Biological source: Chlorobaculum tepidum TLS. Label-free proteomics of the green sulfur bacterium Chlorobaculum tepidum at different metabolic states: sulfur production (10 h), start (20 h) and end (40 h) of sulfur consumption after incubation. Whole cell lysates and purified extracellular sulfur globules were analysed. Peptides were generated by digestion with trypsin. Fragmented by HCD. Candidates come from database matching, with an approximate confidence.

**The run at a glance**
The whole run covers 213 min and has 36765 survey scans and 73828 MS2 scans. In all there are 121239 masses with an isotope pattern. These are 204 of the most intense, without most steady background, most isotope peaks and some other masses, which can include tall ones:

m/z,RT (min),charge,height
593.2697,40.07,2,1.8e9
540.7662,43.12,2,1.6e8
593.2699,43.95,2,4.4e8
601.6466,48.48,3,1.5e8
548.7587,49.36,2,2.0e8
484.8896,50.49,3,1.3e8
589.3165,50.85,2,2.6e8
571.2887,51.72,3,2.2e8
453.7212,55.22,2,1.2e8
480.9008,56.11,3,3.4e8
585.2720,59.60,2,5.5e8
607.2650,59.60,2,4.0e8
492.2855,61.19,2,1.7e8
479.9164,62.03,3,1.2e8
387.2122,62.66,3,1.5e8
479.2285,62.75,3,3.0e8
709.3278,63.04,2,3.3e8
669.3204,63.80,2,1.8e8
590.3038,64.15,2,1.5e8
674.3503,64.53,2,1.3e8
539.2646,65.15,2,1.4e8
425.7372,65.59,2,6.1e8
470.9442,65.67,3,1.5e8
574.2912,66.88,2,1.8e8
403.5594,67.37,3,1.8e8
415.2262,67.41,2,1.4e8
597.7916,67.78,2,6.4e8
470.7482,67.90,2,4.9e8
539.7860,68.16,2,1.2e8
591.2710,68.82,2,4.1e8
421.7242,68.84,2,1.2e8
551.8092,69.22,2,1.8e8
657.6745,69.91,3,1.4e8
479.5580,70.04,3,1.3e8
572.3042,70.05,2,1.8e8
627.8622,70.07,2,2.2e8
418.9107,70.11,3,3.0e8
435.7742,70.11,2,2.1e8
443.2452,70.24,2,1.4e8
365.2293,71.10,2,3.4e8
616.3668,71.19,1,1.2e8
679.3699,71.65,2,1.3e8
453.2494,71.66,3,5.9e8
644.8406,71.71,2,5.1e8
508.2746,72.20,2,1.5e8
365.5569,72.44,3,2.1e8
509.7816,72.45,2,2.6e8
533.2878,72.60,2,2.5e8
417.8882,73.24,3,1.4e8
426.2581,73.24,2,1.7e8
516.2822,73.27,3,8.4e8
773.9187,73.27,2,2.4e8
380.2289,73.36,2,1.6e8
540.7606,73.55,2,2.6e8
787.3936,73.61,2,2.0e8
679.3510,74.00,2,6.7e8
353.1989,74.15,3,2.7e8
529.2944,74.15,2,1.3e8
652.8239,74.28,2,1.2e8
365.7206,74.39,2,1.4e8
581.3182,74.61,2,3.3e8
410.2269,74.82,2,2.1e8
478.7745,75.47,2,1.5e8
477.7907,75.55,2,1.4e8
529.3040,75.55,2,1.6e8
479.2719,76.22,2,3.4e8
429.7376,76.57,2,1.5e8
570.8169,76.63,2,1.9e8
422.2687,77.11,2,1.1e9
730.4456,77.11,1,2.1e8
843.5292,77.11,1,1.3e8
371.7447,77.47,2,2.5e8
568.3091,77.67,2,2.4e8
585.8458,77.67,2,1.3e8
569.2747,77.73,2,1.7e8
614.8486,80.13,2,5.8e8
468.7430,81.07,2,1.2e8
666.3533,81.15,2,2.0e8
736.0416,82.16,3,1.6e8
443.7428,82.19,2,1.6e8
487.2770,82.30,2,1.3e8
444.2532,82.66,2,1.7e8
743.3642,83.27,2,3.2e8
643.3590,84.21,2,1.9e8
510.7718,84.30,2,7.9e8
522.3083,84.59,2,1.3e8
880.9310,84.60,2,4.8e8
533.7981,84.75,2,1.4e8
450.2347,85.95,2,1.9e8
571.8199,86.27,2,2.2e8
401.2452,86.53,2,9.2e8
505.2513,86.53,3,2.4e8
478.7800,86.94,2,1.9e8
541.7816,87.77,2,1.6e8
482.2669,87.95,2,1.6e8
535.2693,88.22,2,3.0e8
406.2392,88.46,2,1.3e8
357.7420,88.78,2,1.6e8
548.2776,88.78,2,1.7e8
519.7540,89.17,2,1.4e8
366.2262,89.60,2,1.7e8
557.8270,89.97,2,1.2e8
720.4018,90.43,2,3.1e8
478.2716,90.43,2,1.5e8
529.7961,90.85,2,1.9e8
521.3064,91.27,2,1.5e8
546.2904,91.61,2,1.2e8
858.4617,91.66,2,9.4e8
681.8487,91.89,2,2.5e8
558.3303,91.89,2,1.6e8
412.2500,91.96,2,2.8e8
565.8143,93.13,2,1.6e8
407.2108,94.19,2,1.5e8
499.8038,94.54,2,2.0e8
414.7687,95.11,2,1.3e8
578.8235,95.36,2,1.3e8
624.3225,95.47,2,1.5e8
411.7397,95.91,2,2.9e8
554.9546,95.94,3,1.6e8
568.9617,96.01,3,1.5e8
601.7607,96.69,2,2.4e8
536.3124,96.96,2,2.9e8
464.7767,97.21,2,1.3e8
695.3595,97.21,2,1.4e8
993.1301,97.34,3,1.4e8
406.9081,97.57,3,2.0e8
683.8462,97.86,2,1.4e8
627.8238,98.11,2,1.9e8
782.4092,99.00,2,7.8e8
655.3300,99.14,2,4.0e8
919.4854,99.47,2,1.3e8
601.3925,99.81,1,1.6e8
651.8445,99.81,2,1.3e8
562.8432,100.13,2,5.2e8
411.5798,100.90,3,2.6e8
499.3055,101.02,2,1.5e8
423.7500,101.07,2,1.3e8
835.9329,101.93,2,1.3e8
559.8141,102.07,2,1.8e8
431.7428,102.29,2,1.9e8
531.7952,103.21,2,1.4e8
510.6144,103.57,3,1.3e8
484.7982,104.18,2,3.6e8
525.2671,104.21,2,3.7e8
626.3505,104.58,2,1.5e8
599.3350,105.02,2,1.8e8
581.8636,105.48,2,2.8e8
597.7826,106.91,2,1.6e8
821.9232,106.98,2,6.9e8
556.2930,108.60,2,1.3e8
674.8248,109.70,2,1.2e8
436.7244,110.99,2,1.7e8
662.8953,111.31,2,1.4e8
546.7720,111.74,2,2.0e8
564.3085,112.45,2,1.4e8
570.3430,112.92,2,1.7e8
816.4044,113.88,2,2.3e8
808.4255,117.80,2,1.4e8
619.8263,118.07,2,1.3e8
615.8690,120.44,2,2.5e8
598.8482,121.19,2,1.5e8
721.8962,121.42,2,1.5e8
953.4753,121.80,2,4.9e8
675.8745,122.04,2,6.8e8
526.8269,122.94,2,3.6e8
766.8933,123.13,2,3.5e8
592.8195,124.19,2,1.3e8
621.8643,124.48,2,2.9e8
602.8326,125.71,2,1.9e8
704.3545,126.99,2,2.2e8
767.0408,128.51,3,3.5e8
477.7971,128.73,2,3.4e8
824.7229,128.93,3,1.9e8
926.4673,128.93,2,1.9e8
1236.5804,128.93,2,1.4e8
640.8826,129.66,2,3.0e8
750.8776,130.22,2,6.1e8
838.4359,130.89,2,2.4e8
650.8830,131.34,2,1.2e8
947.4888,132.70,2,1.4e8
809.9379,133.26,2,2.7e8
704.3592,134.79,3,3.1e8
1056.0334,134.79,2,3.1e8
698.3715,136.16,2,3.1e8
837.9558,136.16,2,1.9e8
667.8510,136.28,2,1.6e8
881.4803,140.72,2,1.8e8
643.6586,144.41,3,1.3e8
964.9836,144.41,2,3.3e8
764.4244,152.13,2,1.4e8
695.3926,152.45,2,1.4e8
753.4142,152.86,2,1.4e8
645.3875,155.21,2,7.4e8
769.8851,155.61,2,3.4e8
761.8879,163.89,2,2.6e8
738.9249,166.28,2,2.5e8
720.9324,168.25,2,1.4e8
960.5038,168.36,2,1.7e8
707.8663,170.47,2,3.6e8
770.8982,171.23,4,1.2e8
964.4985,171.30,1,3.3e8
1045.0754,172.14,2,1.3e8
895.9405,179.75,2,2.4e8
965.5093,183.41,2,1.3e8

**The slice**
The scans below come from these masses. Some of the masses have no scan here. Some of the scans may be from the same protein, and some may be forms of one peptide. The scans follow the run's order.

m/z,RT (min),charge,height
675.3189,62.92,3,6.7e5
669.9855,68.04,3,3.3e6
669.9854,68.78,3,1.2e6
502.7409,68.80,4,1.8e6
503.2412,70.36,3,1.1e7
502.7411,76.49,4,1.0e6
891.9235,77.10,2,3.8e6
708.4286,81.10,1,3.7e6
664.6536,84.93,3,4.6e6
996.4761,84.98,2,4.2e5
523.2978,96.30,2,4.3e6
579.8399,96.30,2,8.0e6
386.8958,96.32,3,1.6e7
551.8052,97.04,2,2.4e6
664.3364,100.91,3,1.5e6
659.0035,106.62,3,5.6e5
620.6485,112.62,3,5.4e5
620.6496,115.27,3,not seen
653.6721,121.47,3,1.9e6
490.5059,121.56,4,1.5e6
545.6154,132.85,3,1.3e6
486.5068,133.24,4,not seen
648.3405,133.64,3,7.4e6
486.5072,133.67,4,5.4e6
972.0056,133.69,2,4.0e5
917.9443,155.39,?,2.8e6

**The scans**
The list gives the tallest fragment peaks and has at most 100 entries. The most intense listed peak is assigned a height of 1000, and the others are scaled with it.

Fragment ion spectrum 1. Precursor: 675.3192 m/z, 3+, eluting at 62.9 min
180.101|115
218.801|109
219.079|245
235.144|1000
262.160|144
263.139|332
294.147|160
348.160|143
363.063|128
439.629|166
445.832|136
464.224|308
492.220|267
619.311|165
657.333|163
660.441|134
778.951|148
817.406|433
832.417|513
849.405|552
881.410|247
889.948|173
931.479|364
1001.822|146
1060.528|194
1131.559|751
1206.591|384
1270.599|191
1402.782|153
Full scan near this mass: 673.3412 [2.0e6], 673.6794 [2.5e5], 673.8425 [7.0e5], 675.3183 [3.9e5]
Hits: {"VYAGPEHPHAAQM[+15.9949]PVEM[+15.9949]K": 0.60, "something else": 0.40}
Identified fragments: a2 = 235.14, b2 = 263.14, y2 = 294.15, y5 = 619.31, y16-CH4SO^2 = 849.41, y16^2 = 881.41, y11-CH4SO = 1206.59, y11 = 1270.60
Likely interfering peptide: AM[+15.9949]AEVSNEDIVR [z=2] - b2 = 219.08, y7 = 832.42, y8 = 931.48, y9 = 1060.53, y10 = 1131.56

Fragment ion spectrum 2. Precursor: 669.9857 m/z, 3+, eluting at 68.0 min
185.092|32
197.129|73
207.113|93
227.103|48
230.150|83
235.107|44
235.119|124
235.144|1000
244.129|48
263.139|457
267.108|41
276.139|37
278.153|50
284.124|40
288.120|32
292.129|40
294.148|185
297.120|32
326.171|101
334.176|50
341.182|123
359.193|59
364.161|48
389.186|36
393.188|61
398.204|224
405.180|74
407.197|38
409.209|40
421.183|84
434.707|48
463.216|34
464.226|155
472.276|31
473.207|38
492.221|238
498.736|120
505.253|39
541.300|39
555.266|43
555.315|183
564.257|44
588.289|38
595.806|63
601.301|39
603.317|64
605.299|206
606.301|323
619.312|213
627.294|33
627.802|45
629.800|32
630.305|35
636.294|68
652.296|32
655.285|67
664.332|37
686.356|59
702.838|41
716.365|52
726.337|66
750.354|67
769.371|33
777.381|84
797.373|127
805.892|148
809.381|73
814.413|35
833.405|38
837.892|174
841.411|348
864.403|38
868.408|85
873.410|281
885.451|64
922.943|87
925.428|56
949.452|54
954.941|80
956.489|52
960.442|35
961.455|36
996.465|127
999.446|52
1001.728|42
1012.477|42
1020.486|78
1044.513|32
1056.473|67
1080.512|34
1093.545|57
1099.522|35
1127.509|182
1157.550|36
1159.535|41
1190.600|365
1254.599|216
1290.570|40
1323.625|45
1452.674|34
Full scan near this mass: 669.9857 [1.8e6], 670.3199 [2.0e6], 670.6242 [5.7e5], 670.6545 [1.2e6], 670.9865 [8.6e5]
Hits: {"VYAGPEHPHAAQM[+15.9949]PVEMK": 0.55, "VYAGPEHPHAAQMPVEM[+15.9949]K": 0.45}
These differ only in where the modification sits.
Identified fragments under the best match: a2 = 235.14, b2 = 263.14, y2 = 278.15, internal GPE = 284.12, internal YAG = 292.13, internal PVE = 326.17, b3 = 334.18, internal PEH = 364.16, y3-H2O = 389.19, y3 = 407.20, internal GPEH = 421.18, internal M[+15.9949]PVE = 473.21, internal PHAAQ = 505.25, y11-CH4SO^2 = 595.81, y5 = 603.32, y11^2 = 627.80, b12^2 = 629.80, b12^2 M+1 = 630.31, y6-CH4SO = 686.36, y6 = 750.35, y14-CH4SO^2 = 777.38, y15-CH4SO^2 = 805.89, y14^2 = 809.38, y7-CH4SO = 814.41, y15^2 = 837.89, y16-CH4SO^2 = 841.41, y16-H2O^2 = 864.40, y16^2 = 873.41, y8-CH4SO = 885.45, y17-CH4SO^2 = 922.94, y8 = 949.45, y17^2 = 954.94, y9-CH4SO = 956.49, y9 = 1020.49, y10-CH4SO = 1093.55, y10 = 1157.55, y11-CH4SO = 1190.60, y11 = 1254.60

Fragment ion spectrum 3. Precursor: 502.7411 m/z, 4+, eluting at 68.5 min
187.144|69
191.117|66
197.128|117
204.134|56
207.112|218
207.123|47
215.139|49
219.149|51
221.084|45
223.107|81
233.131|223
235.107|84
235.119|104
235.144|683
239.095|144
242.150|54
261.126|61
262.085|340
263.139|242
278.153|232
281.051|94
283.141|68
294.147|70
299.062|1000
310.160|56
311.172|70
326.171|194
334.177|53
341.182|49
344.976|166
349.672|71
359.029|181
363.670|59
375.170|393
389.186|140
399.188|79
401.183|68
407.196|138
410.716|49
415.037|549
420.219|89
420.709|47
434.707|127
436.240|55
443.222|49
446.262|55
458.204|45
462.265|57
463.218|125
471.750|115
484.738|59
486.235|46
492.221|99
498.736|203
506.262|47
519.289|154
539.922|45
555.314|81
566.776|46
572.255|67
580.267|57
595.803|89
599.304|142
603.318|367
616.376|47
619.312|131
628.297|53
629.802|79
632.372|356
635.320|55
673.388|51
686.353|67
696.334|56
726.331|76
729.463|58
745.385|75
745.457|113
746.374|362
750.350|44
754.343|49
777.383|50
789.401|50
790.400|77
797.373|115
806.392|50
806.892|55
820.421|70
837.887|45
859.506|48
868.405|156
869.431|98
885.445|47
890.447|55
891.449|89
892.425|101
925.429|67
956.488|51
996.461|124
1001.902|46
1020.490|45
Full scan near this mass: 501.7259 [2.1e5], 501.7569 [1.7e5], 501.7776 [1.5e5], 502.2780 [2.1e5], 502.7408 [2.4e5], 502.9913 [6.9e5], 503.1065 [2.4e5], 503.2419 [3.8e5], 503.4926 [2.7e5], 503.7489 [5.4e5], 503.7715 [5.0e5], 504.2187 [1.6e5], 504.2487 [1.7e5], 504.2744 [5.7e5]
Hits: {"VYAGPEHPHAAQM[+15.9949]PVEMK": 0.99}
Identified fragments: a2 = 235.14, y2-NH3 = 261.13, b2 = 263.14, y2 = 278.15, b3 = 334.18, y3-H2O = 389.19, y3 = 407.20, y4 = 506.26, y14^3 = 539.92, y5 = 603.32, b12^2 = 629.80, y6-CH4SO = 686.35, y12^2 = 696.33, y6 = 750.35, b7 = 754.34, y15^2 = 837.89, y8-CH4SO = 885.45, y9-CH4SO = 956.49, y9 = 1020.49

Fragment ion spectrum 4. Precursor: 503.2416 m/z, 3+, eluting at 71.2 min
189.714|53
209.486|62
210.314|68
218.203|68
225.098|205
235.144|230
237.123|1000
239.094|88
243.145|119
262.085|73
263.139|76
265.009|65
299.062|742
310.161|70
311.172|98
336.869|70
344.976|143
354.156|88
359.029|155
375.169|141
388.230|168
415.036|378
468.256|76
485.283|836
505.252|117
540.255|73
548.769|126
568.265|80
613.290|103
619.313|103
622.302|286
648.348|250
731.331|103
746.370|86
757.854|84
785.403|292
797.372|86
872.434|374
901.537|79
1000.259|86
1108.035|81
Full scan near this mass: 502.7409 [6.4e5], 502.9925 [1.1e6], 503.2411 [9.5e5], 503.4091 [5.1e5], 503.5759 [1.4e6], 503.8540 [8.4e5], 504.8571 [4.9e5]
Hits: {"TYFSHSHYPGGVR": 0.99}
Identified fragments: internal SH = 225.10, a2 = 237.12, y5^2 = 243.15, internal PGGV = 311.17, internal YPGG = 375.17, y4 = 388.23, y5-NH3 = 468.26, y5 = 485.28, y9^2 = 505.25, y10-NH3^2 = 540.26, y10^2 = 548.77, y11^2 = 622.30, y6 = 648.35, y7 = 785.40, y8 = 872.43

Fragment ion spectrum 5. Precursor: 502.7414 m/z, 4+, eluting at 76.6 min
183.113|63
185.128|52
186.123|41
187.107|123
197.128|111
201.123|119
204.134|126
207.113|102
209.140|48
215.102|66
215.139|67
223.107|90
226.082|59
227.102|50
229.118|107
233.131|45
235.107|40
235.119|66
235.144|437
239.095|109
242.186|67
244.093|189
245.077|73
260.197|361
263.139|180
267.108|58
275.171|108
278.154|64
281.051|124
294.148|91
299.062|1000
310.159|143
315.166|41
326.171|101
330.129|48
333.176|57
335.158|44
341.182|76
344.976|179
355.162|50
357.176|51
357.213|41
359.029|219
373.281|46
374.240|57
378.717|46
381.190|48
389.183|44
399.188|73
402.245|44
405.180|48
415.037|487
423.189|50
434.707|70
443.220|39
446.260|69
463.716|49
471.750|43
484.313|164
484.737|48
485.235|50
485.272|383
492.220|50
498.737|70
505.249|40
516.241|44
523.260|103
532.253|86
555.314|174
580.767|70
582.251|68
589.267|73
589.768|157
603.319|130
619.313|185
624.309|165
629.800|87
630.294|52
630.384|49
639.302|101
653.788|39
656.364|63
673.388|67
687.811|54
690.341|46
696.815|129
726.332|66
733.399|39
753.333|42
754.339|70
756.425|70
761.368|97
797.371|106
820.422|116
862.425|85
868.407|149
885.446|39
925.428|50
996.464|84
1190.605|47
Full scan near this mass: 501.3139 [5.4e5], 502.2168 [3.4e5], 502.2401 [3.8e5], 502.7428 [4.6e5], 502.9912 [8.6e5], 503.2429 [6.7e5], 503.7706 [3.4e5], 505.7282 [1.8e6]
Hits: {"VYAGPEHPHAAQMPVEM[+15.9949]K": 0.90}
Identified fragments: a2 = 235.14, b2 = 263.14, y2 = 294.15, y5^2 = 310.16, y3-H2O = 405.18, y3 = 423.19, y5-CH4SO = 555.31, y5 = 619.31, b12^2 = 629.80, y12-NH3^2 = 687.81, y8-CH4SO = 885.45, y11-CH4SO = 1190.61

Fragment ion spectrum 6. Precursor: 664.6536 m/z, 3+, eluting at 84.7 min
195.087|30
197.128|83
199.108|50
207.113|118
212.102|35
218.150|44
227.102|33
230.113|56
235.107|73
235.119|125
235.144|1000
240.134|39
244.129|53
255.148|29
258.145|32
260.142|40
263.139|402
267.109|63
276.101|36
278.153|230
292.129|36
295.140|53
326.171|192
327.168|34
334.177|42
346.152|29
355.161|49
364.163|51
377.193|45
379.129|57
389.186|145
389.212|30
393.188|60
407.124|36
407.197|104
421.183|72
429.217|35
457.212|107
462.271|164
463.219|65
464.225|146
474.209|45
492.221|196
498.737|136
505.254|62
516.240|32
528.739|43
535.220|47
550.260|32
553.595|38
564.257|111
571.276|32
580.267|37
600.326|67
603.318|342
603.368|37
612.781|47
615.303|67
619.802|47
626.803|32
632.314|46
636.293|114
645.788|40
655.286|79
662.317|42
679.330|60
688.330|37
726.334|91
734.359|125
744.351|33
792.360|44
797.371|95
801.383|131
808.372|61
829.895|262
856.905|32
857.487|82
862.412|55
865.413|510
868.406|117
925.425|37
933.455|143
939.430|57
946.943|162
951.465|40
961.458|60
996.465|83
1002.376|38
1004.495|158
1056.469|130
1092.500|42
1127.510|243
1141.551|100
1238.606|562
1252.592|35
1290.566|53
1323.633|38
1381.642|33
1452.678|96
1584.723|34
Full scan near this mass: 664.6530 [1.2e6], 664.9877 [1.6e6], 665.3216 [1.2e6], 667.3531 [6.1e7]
Relative to scan 3, the neutral mass is about 16.00 Da lighter. Shared peaks include that scan's b2, b3, y2, y3 and y5. Moved by the same mass, divided by the ion's charge: scan 3's y6 to 734.36, y9 to 1004.50, y12^2 to 688.33, y15^2 to 829.90.
Hits: {"VYAGPEHPHAAQMPVEMK": 0.99}
Identified fragments: internal PV = 197.13, internal PE-CO = 199.11, internal YA-CO = 207.11, internal PE = 227.10, internal YA = 235.11, internal HP = 235.12, a2 = 235.14, y2-H2O = 260.14, b2 = 263.14, internal EH = 267.11, y2 = 278.15, internal YAG = 292.13, internal PVE = 326.17, b3 = 334.18, internal PEH-H2O = 346.15, internal AGPE = 355.16, internal PEH = 364.16, internal PHAA = 377.19, y3-H2O = 389.19, y3 = 407.20, internal GPEH = 421.18, internal MPVE = 457.21, internal PHAAQ = 505.25, y15^3 = 553.60, y10^2 = 571.28, y5 = 603.32, y11^2 = 619.80, internal PHAAQM = 636.29, y12-H2O^2 = 679.33, y12^2 = 688.33, y6 = 734.36, y14^2 = 801.38, y15^2 = 829.90, y16-NH3^2 = 856.91, y7 = 862.41, y16^2 = 865.41, y8 = 933.46, y17^2 = 946.94, y9 = 1004.50, y10 = 1141.55, y11 = 1238.61, y14-NH3 = 1584.72

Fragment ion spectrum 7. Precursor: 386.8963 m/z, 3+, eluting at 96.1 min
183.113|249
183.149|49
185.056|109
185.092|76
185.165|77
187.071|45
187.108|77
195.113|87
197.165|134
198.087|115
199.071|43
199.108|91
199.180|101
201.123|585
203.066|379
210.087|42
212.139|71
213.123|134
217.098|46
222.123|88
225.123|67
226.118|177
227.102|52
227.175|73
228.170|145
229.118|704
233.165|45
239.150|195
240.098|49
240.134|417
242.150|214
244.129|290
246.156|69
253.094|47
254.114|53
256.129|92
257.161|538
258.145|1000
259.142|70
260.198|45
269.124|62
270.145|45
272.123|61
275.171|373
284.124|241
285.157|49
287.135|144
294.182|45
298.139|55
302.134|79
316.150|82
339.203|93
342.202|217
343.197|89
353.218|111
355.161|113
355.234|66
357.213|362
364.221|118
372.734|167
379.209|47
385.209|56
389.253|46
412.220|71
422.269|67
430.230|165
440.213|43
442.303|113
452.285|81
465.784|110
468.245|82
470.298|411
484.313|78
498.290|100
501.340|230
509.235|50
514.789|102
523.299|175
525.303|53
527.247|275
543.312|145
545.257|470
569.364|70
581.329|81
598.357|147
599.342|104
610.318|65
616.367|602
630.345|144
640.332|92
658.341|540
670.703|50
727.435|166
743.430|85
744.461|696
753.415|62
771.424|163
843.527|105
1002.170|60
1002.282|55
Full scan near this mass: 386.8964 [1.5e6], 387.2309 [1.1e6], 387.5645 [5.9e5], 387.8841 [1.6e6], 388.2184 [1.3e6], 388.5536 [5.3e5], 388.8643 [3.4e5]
Hits: {"IDSVKDLLQK": 0.99}
Identified fragments: internal DS-H2O = 185.06, internal SV = 187.11, internal LL-CO = 199.18, a2 = 201.12, internal DS = 203.07, internal LL = 227.18, internal VK = 228.17, b2 = 229.12, internal LQ = 242.15, internal KD = 244.13, y2-H2O = 257.16, y2-NH3 = 258.15, y2 = 275.17, internal DSV-H2O = 284.12, b3-H2O = 298.14, internal DSV = 302.13, b3 = 316.15, internal DLL = 342.20, internal VKD = 343.20, internal LLQ = 355.23, internal KDL = 357.21, y6-NH3^2 = 364.22, y6^2 = 372.73, y7^2 = 422.27, internal DSVK = 430.23, y8^2 = 465.78, internal KDLL = 470.30, y4-NH3 = 484.31, y4 = 501.34, y9-NH3^2 = 514.79, y9^2 = 523.30, b5-H2O = 525.30, b5 = 543.31, y5-H2O = 598.36, y5-NH3 = 599.34, y5 = 616.37, a6 = 630.35, b6-H2O = 640.33, b6 = 658.34, y6-NH3 = 727.44, a7 = 743.43, y6 = 744.46, b7-H2O = 753.42, b7 = 771.42, y7 = 843.53

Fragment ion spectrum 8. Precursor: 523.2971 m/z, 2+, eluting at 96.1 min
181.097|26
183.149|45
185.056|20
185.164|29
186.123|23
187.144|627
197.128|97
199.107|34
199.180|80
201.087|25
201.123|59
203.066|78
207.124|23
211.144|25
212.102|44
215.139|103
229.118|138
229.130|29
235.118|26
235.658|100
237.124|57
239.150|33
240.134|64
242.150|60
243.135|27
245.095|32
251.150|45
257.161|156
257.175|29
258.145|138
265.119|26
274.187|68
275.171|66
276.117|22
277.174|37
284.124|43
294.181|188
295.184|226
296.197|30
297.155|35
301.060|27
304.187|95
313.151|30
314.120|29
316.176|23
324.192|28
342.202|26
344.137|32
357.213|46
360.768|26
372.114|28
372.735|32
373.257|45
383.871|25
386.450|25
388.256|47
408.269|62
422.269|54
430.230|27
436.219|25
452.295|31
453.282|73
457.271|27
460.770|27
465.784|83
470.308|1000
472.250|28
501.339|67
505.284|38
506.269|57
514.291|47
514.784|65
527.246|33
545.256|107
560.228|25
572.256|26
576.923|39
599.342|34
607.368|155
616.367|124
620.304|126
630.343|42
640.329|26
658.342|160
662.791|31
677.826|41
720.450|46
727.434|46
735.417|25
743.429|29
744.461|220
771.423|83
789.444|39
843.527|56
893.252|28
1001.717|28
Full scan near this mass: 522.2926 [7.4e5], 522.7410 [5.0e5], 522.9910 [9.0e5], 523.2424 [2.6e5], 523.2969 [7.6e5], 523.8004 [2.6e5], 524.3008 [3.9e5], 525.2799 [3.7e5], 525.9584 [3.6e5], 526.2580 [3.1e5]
Relative to scan 7, the neutral mass is about 113.09 Da lighter. The two peak together, so the shorter may have broken off the longer in the ion source. Shared peaks include that scan's y2, y4, y5, y6, y6^2, y7, y7^2 and y8^2. Shifted by that mass: that scan's b3 to 203.07 (b2 here), b5 to 430.23 (b4 here), b6 to 545.26 (b5 here), b7 to 658.34 (b6 here).
Hits: {"DSVKDLLQK": 0.99}
Identified fragments: b2-H2O = 185.06, b2 = 203.07, y2-H2O = 257.16, y2-NH3 = 258.15, y2 = 275.17, b3-H2O = 284.12, internal DLL = 342.20, internal KDL = 357.21, y6^2 = 372.74, y3 = 388.26, y7^2 = 422.27, b4 = 430.23, y8-NH3^2 = 457.27, y8^2 = 465.78, y4 = 501.34, parent-H2O^2 = 514.29, parent-NH3^2 = 514.78, b5-H2O = 527.25, b5 = 545.26, y5-NH3 = 599.34, y5 = 616.37, a6 = 630.34, b6-H2O = 640.33, b6 = 658.34, y6-NH3 = 727.43, a7 = 743.43, y6 = 744.46, b7 = 771.42, y7 = 843.53

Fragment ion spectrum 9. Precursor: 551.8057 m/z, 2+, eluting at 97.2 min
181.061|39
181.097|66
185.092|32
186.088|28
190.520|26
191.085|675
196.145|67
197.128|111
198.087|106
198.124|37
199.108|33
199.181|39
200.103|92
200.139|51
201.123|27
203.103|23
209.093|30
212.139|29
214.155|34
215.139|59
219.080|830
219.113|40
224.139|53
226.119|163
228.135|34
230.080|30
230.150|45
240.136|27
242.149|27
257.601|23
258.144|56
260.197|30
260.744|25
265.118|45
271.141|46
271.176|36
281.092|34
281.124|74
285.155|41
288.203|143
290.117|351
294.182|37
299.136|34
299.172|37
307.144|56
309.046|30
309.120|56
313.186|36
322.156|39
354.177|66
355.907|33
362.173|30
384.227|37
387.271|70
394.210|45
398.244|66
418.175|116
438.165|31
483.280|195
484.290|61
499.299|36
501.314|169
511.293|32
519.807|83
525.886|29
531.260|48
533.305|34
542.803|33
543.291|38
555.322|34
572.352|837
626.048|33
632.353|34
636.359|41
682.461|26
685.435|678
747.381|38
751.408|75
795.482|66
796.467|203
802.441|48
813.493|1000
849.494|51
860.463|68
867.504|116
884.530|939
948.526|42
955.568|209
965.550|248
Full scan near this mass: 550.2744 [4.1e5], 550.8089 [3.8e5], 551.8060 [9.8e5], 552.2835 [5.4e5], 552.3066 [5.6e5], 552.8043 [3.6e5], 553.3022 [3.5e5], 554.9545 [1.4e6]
Hits: {"M[+15.9949]AAQIANVLR": 0.99}
Identified fragments: internal AN = 186.09, a2 = 191.09, internal AQ = 200.10, internal QI-CO = 214.16, b2 = 219.08, b3-CH4SO = 226.12, internal QI = 242.15, internal AAQ = 271.14, y2-NH3 = 271.18, internal ANV = 285.16, y2 = 288.20, b3 = 290.12, internal IAN = 299.17, internal AQI = 313.19, b4-CH4SO = 354.18, internal AAQI = 384.23, y3 = 387.27, b4 = 418.18, y4-NH3 = 484.29, y4 = 501.31, parent-CH4SO^2 = 519.81, b5 = 531.26, parent-H2O^2 = 542.80, parent-NH3^2 = 543.29, y5-NH3 = 555.32, y5 = 572.35, y6 = 685.44, b8-CH4SO = 751.41, y7-NH3 = 796.47, y7 = 813.49, y8-NH3 = 867.50, y8 = 884.53, y9 = 955.57

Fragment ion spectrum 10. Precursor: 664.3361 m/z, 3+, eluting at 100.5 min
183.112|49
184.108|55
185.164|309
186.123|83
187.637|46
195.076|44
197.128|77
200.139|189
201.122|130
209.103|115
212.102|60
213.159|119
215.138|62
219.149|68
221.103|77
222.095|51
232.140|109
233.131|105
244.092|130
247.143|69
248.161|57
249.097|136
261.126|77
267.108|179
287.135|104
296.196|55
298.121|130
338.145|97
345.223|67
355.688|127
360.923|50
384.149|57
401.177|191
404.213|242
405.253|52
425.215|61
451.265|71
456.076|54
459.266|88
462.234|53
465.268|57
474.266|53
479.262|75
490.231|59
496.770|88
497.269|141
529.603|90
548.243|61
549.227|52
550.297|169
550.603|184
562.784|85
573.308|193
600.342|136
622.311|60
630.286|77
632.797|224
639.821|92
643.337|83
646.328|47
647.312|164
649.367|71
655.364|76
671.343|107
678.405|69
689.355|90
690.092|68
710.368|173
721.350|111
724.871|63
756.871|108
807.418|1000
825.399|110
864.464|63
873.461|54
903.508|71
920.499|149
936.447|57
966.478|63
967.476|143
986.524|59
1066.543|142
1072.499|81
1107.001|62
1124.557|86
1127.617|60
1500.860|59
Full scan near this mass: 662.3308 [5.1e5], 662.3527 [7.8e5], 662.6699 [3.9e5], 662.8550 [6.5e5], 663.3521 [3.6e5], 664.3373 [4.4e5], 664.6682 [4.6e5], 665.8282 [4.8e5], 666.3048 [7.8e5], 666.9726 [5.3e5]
Hits: {"VIEHAVW[+31.9898]GM[+15.9949]LPHNNLGR": 0.90}
Identified fragments: a2 = 185.16, b2 = 213.16, y2 = 232.14, internal EHA = 338.15, y3 = 345.22, y6^2 = 355.69, y7^2 = 404.21, b7-H2O^2 = 425.22, a4 = 451.27, y4 = 459.27, b4 = 479.26, b5 = 550.30, y14^3 = 550.60, y10^2 = 562.78, y5 = 573.31, b6 = 649.37, y12-CH4SO^2 = 689.36, y6 = 710.37, y12^2 = 721.35, y13-CH4SO^2 = 724.87, y13^2 = 756.87, y7 = 807.42, y14^2 = 825.40, y8 = 920.50, y10 = 1124.56

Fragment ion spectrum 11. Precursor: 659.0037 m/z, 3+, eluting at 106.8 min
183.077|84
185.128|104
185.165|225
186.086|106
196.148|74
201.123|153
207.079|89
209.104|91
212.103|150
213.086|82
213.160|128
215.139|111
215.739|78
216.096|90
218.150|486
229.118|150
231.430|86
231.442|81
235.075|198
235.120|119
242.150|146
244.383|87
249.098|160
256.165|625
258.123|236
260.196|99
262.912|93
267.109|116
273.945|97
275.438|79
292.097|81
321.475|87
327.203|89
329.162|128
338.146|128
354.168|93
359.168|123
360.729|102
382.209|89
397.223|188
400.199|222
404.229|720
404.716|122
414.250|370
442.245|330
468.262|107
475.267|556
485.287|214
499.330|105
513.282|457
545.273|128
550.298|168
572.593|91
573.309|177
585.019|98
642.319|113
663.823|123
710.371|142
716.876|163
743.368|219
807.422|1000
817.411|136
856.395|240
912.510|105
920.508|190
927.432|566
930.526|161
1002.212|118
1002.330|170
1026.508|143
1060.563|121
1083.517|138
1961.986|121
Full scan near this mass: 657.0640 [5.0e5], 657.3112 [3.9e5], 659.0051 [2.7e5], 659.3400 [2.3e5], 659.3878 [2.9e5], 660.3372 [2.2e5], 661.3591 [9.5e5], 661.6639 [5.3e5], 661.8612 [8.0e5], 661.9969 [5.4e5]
Compared with scan 10, the neutral mass is about 16.00 Da lighter. Shared peaks include scan 10's b2, b5, y5, y6, y7 and y8. Moved by the same mass, divided by the ion's charge: that scan's y14^2 to 817.41, y14^3 to 545.27.
Hits: {"VIEHAVWGM[+31.9898]LPHNNLGR": 0.55, "VIEHAVW[+31.9898]GMLPHNNLGR": 0.35}
These differ only in where the modification sits.
Identified fragments under the best match: a2 = 185.17, b2 = 213.16, internal EHA = 338.15, y4-NH3 = 442.25, y14^3 = 545.27, b5 = 550.30, y5 = 573.31, y11^2 = 663.82, y6 = 710.37, y7 = 807.42, y14^2 = 817.41, y8 = 920.51

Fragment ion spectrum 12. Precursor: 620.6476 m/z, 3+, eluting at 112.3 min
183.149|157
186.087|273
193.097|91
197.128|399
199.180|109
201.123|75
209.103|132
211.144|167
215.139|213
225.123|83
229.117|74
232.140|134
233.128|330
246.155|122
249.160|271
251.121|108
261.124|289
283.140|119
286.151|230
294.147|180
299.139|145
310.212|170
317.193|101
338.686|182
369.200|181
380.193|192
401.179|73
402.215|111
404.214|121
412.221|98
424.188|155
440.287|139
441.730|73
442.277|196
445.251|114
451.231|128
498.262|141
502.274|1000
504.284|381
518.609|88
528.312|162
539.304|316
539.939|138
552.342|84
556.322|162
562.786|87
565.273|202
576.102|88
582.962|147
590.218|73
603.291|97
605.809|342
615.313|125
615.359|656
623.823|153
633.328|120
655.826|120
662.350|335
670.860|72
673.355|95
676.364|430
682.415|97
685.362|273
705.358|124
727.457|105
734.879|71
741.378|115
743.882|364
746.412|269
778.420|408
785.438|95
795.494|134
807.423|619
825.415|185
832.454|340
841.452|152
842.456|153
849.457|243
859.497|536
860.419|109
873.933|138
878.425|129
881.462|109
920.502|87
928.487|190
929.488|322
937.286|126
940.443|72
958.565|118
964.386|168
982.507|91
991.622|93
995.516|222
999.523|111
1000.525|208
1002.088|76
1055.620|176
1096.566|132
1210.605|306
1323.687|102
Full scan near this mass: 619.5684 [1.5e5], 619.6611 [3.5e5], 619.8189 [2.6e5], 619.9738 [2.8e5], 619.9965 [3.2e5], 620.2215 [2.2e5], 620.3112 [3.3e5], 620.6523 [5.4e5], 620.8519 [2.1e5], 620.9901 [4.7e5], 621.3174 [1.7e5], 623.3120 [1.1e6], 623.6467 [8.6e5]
Relative to scan 10, the neutral mass is about 131.07 Da lighter. The peaks in common include scan 10's y2, y7, y7^2, y8 and y10^2. Shifted by that mass, divided by the ion's charge: scan 10's y12^2 to 655.83 (y11^2 here).
Hits: {"IEHAVWGM[+15.9949]LPHNNLGR": 0.80, "something else": 0.20}
Identified fragments: a2 = 215.14, b2-H2O = 225.12, y2 = 232.14, b3 = 380.19, y7^2 = 404.21, b4 = 451.23, y14^3 = 539.94, y10^2 = 562.79, y11-CH4SO^2 = 623.82, y11^2 = 655.83, y12^2 = 705.36, y7 = 807.42, y15^2 = 873.93, y8 = 920.50, b8 = 940.44

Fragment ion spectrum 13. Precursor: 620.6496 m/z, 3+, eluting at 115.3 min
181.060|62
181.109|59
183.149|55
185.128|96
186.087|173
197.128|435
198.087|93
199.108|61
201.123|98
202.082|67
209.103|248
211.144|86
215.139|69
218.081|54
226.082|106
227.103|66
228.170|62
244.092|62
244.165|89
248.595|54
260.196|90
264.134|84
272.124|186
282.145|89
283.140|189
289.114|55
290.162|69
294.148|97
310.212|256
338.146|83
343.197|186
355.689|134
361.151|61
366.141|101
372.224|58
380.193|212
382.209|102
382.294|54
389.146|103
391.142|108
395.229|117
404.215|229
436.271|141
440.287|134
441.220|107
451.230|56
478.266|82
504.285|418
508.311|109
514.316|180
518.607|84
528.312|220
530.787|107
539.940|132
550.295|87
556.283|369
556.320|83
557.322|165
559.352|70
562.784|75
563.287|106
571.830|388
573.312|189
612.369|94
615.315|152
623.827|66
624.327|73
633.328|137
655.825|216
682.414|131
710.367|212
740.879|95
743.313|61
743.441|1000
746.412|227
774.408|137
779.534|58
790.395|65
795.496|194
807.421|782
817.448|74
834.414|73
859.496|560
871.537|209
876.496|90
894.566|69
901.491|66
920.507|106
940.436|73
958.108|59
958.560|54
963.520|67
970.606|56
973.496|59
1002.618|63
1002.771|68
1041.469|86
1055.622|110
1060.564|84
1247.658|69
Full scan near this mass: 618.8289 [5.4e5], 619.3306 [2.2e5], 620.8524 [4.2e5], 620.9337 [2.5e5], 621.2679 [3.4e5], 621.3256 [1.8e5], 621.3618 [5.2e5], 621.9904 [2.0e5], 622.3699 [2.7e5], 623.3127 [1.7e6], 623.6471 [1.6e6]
Relative to scan 10, this peptide measures about 131.06 Da lighter. Shared peaks include scan 10's y5, y6, y6^2, y7, y7^2, y8 and y10^2. Moved by the same mass, divided by the ion's charge: that scan's y12^2 to 655.83 (y11^2 here).
Hits: {"IEHAVWGM[+15.9949]LPHNNLGR": 0.98}
Identified fragments: a2 = 215.14, internal EHA = 338.15, y6^2 = 355.69, b3 = 380.19, internal WGM[+15.9949] = 391.14, y7^2 = 404.22, b4 = 451.23, y10-CH4SO^2 = 530.79, y14^3 = 539.94, b5 = 550.30, y5-NH3 = 556.28, y10^2 = 562.78, y5 = 573.31, y11-CH4SO^2 = 623.83, y11-CH4SO^2 M+1 = 624.33, y11^2 = 655.83, y6 = 710.37, y13^2 = 740.88, y7-NH3 = 790.40, y7 = 807.42, b15-H2O^2 = 834.41, y8 = 920.51, b8 = 940.44, y10-CH4SO = 1060.56

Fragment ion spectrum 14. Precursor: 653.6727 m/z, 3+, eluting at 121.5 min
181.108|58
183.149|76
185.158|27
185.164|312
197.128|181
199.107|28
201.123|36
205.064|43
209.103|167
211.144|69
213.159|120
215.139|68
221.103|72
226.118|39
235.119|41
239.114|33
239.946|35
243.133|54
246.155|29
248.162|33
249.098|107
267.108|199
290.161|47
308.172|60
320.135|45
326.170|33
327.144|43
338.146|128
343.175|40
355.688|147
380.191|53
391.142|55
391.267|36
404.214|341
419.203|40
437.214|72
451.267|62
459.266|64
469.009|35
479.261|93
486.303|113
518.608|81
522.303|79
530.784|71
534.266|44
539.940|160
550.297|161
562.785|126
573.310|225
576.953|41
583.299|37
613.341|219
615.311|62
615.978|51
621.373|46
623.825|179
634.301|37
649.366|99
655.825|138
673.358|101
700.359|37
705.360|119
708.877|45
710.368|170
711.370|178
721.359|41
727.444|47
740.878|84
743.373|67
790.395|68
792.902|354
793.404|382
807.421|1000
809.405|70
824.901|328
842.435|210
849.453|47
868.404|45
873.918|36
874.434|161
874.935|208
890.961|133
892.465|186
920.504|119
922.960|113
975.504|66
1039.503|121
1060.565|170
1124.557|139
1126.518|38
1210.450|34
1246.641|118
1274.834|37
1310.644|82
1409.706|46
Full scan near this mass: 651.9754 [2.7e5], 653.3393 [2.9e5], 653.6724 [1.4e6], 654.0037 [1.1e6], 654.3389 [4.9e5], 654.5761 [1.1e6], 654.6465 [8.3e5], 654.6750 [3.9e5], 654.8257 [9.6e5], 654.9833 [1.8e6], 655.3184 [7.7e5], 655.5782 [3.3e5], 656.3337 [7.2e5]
Relative to scan 10, the neutral mass is about 31.99 Da lighter. The peaks in common include scan 10's y5, y6, y6^2, y7, y7^2, y8, y10 and y10^2. Shifted by that mass, divided by the ion's charge: that scan's y12^2 to 705.36, y13^2 to 740.88, y14^2 to 809.41, y14^3 to 539.94.
Hits: {"VIEHAVWGM[+15.9949]LPHNNLGR": 0.99}
Identified fragments: a2 = 185.16, b2 = 213.16, internal HAV = 308.17, internal EHA-H2O = 320.14, internal EHA = 338.15, internal VWG = 343.18, y6^2 = 355.69, internal IEH = 380.19, internal WGM[+15.9949] = 391.14, y7^2 = 404.21, internal EHAV = 437.21, a4 = 451.27, y4 = 459.27, b4 = 479.26, a5 = 522.30, y10-CH4SO^2 = 530.78, y14^3 = 539.94, b5 = 550.30, y10^2 = 562.79, y5 = 573.31, a6 = 621.37, y11-CH4SO^2 = 623.83, b6 = 649.37, y11^2 = 655.83, y12-CH4SO^2 = 673.36, y12^2 = 705.36, y13-CH4SO^2 = 708.88, y6 = 710.37, y13^2 = 740.88, y7-NH3 = 790.40, y7 = 807.42, y14^2 = 809.41, b8 = 892.47, y8 = 920.50, b9-CH4SO = 975.50, b9 = 1039.50, y10-CH4SO = 1060.57, y10 = 1124.56, y11-CH4SO = 1246.64, y11 = 1310.64, y12 = 1409.71

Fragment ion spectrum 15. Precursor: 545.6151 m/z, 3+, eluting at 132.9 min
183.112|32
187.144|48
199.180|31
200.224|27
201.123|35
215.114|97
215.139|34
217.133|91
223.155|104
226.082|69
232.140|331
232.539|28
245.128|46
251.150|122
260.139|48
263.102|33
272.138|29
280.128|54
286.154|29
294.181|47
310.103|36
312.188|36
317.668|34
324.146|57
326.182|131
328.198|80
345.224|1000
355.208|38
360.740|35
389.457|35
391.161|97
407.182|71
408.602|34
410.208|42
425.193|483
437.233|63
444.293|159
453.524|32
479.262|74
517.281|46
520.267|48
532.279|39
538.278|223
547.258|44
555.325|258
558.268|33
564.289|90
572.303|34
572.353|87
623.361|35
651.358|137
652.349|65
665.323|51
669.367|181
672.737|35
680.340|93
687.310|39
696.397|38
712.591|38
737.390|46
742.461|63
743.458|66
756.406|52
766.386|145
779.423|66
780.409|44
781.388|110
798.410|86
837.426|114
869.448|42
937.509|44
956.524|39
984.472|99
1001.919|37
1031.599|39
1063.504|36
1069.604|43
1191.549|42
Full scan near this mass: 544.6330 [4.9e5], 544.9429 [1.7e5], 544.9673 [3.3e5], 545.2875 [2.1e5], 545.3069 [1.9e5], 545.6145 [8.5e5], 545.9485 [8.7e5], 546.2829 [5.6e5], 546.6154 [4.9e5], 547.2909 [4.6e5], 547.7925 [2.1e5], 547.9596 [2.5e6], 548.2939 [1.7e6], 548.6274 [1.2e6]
Hits: {"TWHIIDAEN[-17.0265]QVLGR": 0.70, "something else": 0.30}
Identified fragments: y2-NH3 = 215.11, internal HI-CO = 223.16, internal N[-17.0265]Q = 226.08, y2 = 232.14, internal HI = 251.15, a2 = 260.14, internal WH = 324.15, b5^2 = 326.18, y3-NH3 = 328.20, y3 = 345.22, b3-H2O = 407.18, b7-H2O^2 = 410.21, b3 = 425.19, y4 = 444.29, internal HIID = 479.26, b4-H2O = 520.27, b4 = 538.28, y5-NH3 = 555.33, y5 = 572.35, b5 = 651.36, y6 = 669.37, b6 = 766.39, y7-NH3 = 781.39, y7 = 798.41, b7 = 837.43, y8 = 869.45, y9 = 984.47, b10 = 1191.55

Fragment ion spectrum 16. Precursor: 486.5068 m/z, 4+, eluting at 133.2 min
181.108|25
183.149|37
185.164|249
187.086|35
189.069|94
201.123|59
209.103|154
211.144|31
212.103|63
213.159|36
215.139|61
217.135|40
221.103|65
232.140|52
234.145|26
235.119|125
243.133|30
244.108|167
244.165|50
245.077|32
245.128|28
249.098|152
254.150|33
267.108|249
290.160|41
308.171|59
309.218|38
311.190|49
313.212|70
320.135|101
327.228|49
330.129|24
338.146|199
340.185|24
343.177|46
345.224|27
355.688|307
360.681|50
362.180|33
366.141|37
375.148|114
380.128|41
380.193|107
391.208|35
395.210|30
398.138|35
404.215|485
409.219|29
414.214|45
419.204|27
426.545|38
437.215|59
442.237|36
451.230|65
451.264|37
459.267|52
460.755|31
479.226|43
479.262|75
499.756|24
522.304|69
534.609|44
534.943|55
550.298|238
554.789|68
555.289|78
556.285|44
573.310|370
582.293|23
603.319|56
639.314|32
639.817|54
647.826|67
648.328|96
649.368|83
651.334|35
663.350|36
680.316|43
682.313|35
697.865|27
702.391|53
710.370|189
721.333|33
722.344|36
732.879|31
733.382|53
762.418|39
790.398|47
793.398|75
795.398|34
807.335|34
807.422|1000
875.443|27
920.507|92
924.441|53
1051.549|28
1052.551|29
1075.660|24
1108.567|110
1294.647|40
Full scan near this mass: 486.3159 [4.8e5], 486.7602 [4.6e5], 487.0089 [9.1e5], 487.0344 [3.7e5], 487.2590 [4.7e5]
Against scan 14, this peptide measures about 16.00 Da lighter. Shared peaks include that scan's b6, y4, y5, y6, y6^2, y7, y7^2 and y8. Shifted by that mass, divided by the ion's charge: scan 14's y10 to 1108.57, y10^2 to 554.79, y11 to 1294.65, y11^2 to 647.83, y13^2 to 732.88.
Hits: {"VIEHAVWGMLPHNNLGR": 0.99}
Identified fragments: internal HA-CO = 181.11, internal LP-CO = 183.15, a2 = 185.16, internal GM = 189.07, internal HA = 209.10, internal LP = 211.14, b2 = 213.16, internal IE-CO = 215.14, y2 = 232.14, internal PH = 235.12, internal IE = 243.13, internal WG = 244.11, internal EH-H2O = 249.10, internal EH = 267.11, internal HAV = 308.17, internal EHA-H2O = 320.14, internal EHA = 338.15, internal VWG = 343.18, y3 = 345.22, y6^2 = 355.69, internal IEH-H2O = 362.18, internal WGM = 375.15, internal IEH = 380.19, y7^2 = 404.22, b7-H2O^2 = 409.22, internal AVWG = 414.21, internal EHAV = 437.22, y4-NH3 = 442.24, internal IEHA = 451.23, a4 = 451.26, y4 = 459.27, y8^2 = 460.76, b4 = 479.26, a5 = 522.30, y14^3 = 534.61, y14^3 M+1 = 534.94, b5 = 550.30, y10^2 = 554.79, y10^2 M+1 = 555.29, y5-NH3 = 556.29, y5 = 573.31, y11-NH3^2 = 639.31, y11^2 = 647.83, y11^2 M+1 = 648.33, b6 = 649.37, y6 = 710.37, y13^2 = 732.88, y13^2 M+1 = 733.38, y7-NH3 = 790.40, y7 = 807.42, y8 = 920.51, y9 = 1051.55, y9 M+1 = 1052.55, y10 = 1108.57, y11 = 1294.65

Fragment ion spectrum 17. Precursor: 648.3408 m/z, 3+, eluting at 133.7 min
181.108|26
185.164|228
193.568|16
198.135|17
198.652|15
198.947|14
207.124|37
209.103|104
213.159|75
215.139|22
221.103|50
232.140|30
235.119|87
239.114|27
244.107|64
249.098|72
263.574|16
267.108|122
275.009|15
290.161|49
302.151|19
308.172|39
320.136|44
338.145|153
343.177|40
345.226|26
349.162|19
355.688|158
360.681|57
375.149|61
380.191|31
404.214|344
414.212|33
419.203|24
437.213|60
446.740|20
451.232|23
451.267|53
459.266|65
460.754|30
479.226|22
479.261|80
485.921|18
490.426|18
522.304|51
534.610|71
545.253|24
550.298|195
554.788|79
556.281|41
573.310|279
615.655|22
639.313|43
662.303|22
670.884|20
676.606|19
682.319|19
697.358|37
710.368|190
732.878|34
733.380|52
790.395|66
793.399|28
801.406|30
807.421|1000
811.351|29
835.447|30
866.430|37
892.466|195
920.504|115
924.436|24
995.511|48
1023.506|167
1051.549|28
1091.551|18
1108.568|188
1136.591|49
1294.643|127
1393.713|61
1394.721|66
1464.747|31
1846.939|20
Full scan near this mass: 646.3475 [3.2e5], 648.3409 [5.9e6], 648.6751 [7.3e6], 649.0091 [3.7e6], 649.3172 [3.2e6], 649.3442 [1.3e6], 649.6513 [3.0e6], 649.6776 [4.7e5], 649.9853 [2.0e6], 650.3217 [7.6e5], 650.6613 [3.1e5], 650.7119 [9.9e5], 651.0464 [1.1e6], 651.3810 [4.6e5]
Same neutral mass as scan 16, in a different charge state. The peaks in common include scan 16's y8, y8^2, y9, y10, y10^2, y11, y13^2 and y14^3.
Hits: {"VIEHAVWGMLPHNNLGR": 0.99}
Identified fragments: internal HA-CO = 181.11, a2 = 185.16, internal PH-CO = 207.12, internal HA = 209.10, b2 = 213.16, y2 = 232.14, internal PH = 235.12, internal EH-CO = 239.11, internal WG = 244.11, internal EH-H2O = 249.10, internal EH = 267.11, internal GML = 302.15, internal HAV = 308.17, internal EHA-H2O = 320.14, internal EHA = 338.15, internal VWG = 343.18, y3 = 345.23, internal PHN = 349.16, y6^2 = 355.69, internal WGM = 375.15, internal IEH = 380.19, y7^2 = 404.21, internal AVWG = 414.21, internal EHAV = 437.21, b8^2 = 446.74, internal IEHA = 451.23, a4 = 451.27, y4 = 459.27, y8^2 = 460.75, b4 = 479.26, a5 = 522.30, y14^3 = 534.61, b5 = 550.30, y10^2 = 554.79, y5-NH3 = 556.28, y5 = 573.31, y11-NH3^2 = 639.31, y12^2 = 697.36, y6 = 710.37, y13^2 = 732.88, y13^2 M+1 = 733.38, y7-NH3 = 790.40, y14^2 = 801.41, y7 = 807.42, b7 = 835.45, b8 = 892.47, y8 = 920.50, a9 = 995.51, b9 = 1023.51, y9 = 1051.55, y10 = 1108.57, b10 = 1136.59, y11 = 1294.64, y12 = 1393.71, y12 M+1 = 1394.72, y13 = 1464.75

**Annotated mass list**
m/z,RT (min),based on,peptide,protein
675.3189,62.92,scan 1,VYAGPEHPHAAQM[+15.9949]PVEM[+15.9949]K (uncertain),"rplM, if the peptide is right"
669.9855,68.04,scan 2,VYAGPEHPHAAQM[+15.9949]PVEMK (site uncertain),rplM
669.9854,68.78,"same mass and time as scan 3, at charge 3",VYAGPEHPHAAQM[+15.9949]PVEMK,rplM
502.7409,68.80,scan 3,VYAGPEHPHAAQM[+15.9949]PVEMK,rplM
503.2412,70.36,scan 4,TYFSHSHYPGGVR,rplM
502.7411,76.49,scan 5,VYAGPEHPHAAQMPVEM[+15.9949]K,rplM
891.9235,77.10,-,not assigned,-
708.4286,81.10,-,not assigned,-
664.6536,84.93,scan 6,VYAGPEHPHAAQMPVEMK,rplM
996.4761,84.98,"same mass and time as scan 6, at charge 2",VYAGPEHPHAAQMPVEMK,rplM
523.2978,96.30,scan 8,DSVKDLLQK,rplM
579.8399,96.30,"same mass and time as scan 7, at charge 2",IDSVKDLLQK,rplM
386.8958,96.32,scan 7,IDSVKDLLQK,rplM
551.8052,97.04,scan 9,M[+15.9949]AAQIANVLR,rplM
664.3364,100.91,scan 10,VIEHAVW[+31.9898]GM[+15.9949]LPHNNLGR,rplM
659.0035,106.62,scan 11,VIEHAVWGM[+31.9898]LPHNNLGR (site uncertain),rplM
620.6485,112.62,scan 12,IEHAVWGM[+15.9949]LPHNNLGR (uncertain),"rplM, if the peptide is right"
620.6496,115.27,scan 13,IEHAVWGM[+15.9949]LPHNNLGR,rplM
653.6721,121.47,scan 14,VIEHAVWGM[+15.9949]LPHNNLGR,rplM
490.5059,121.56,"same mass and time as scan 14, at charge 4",VIEHAVWGM[+15.9949]LPHNNLGR,rplM
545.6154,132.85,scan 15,TWHIIDAEN[-17.0265]QVLGR (uncertain),"rplM, if the peptide is right"
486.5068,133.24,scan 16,VIEHAVWGMLPHNNLGR,rplM
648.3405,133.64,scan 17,VIEHAVWGMLPHNNLGR,rplM
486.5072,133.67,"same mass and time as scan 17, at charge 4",VIEHAVWGMLPHNNLGR,rplM
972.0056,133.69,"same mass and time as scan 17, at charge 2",VIEHAVWGMLPHNNLGR,rplM
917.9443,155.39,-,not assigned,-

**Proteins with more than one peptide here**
- Scans 2, 3, 4, 5, 6, 7, 8, 9, 10, 11, 13, 14, 16 and 17: 7 peptides of Large ribosomal subunit protein uL13 (rplM, Q8KBK4). These scans cover residues 34-43, 79-101, 106-122 and 130-147 of its 150 residues. Scans 1, 12 and 15 may belong here too.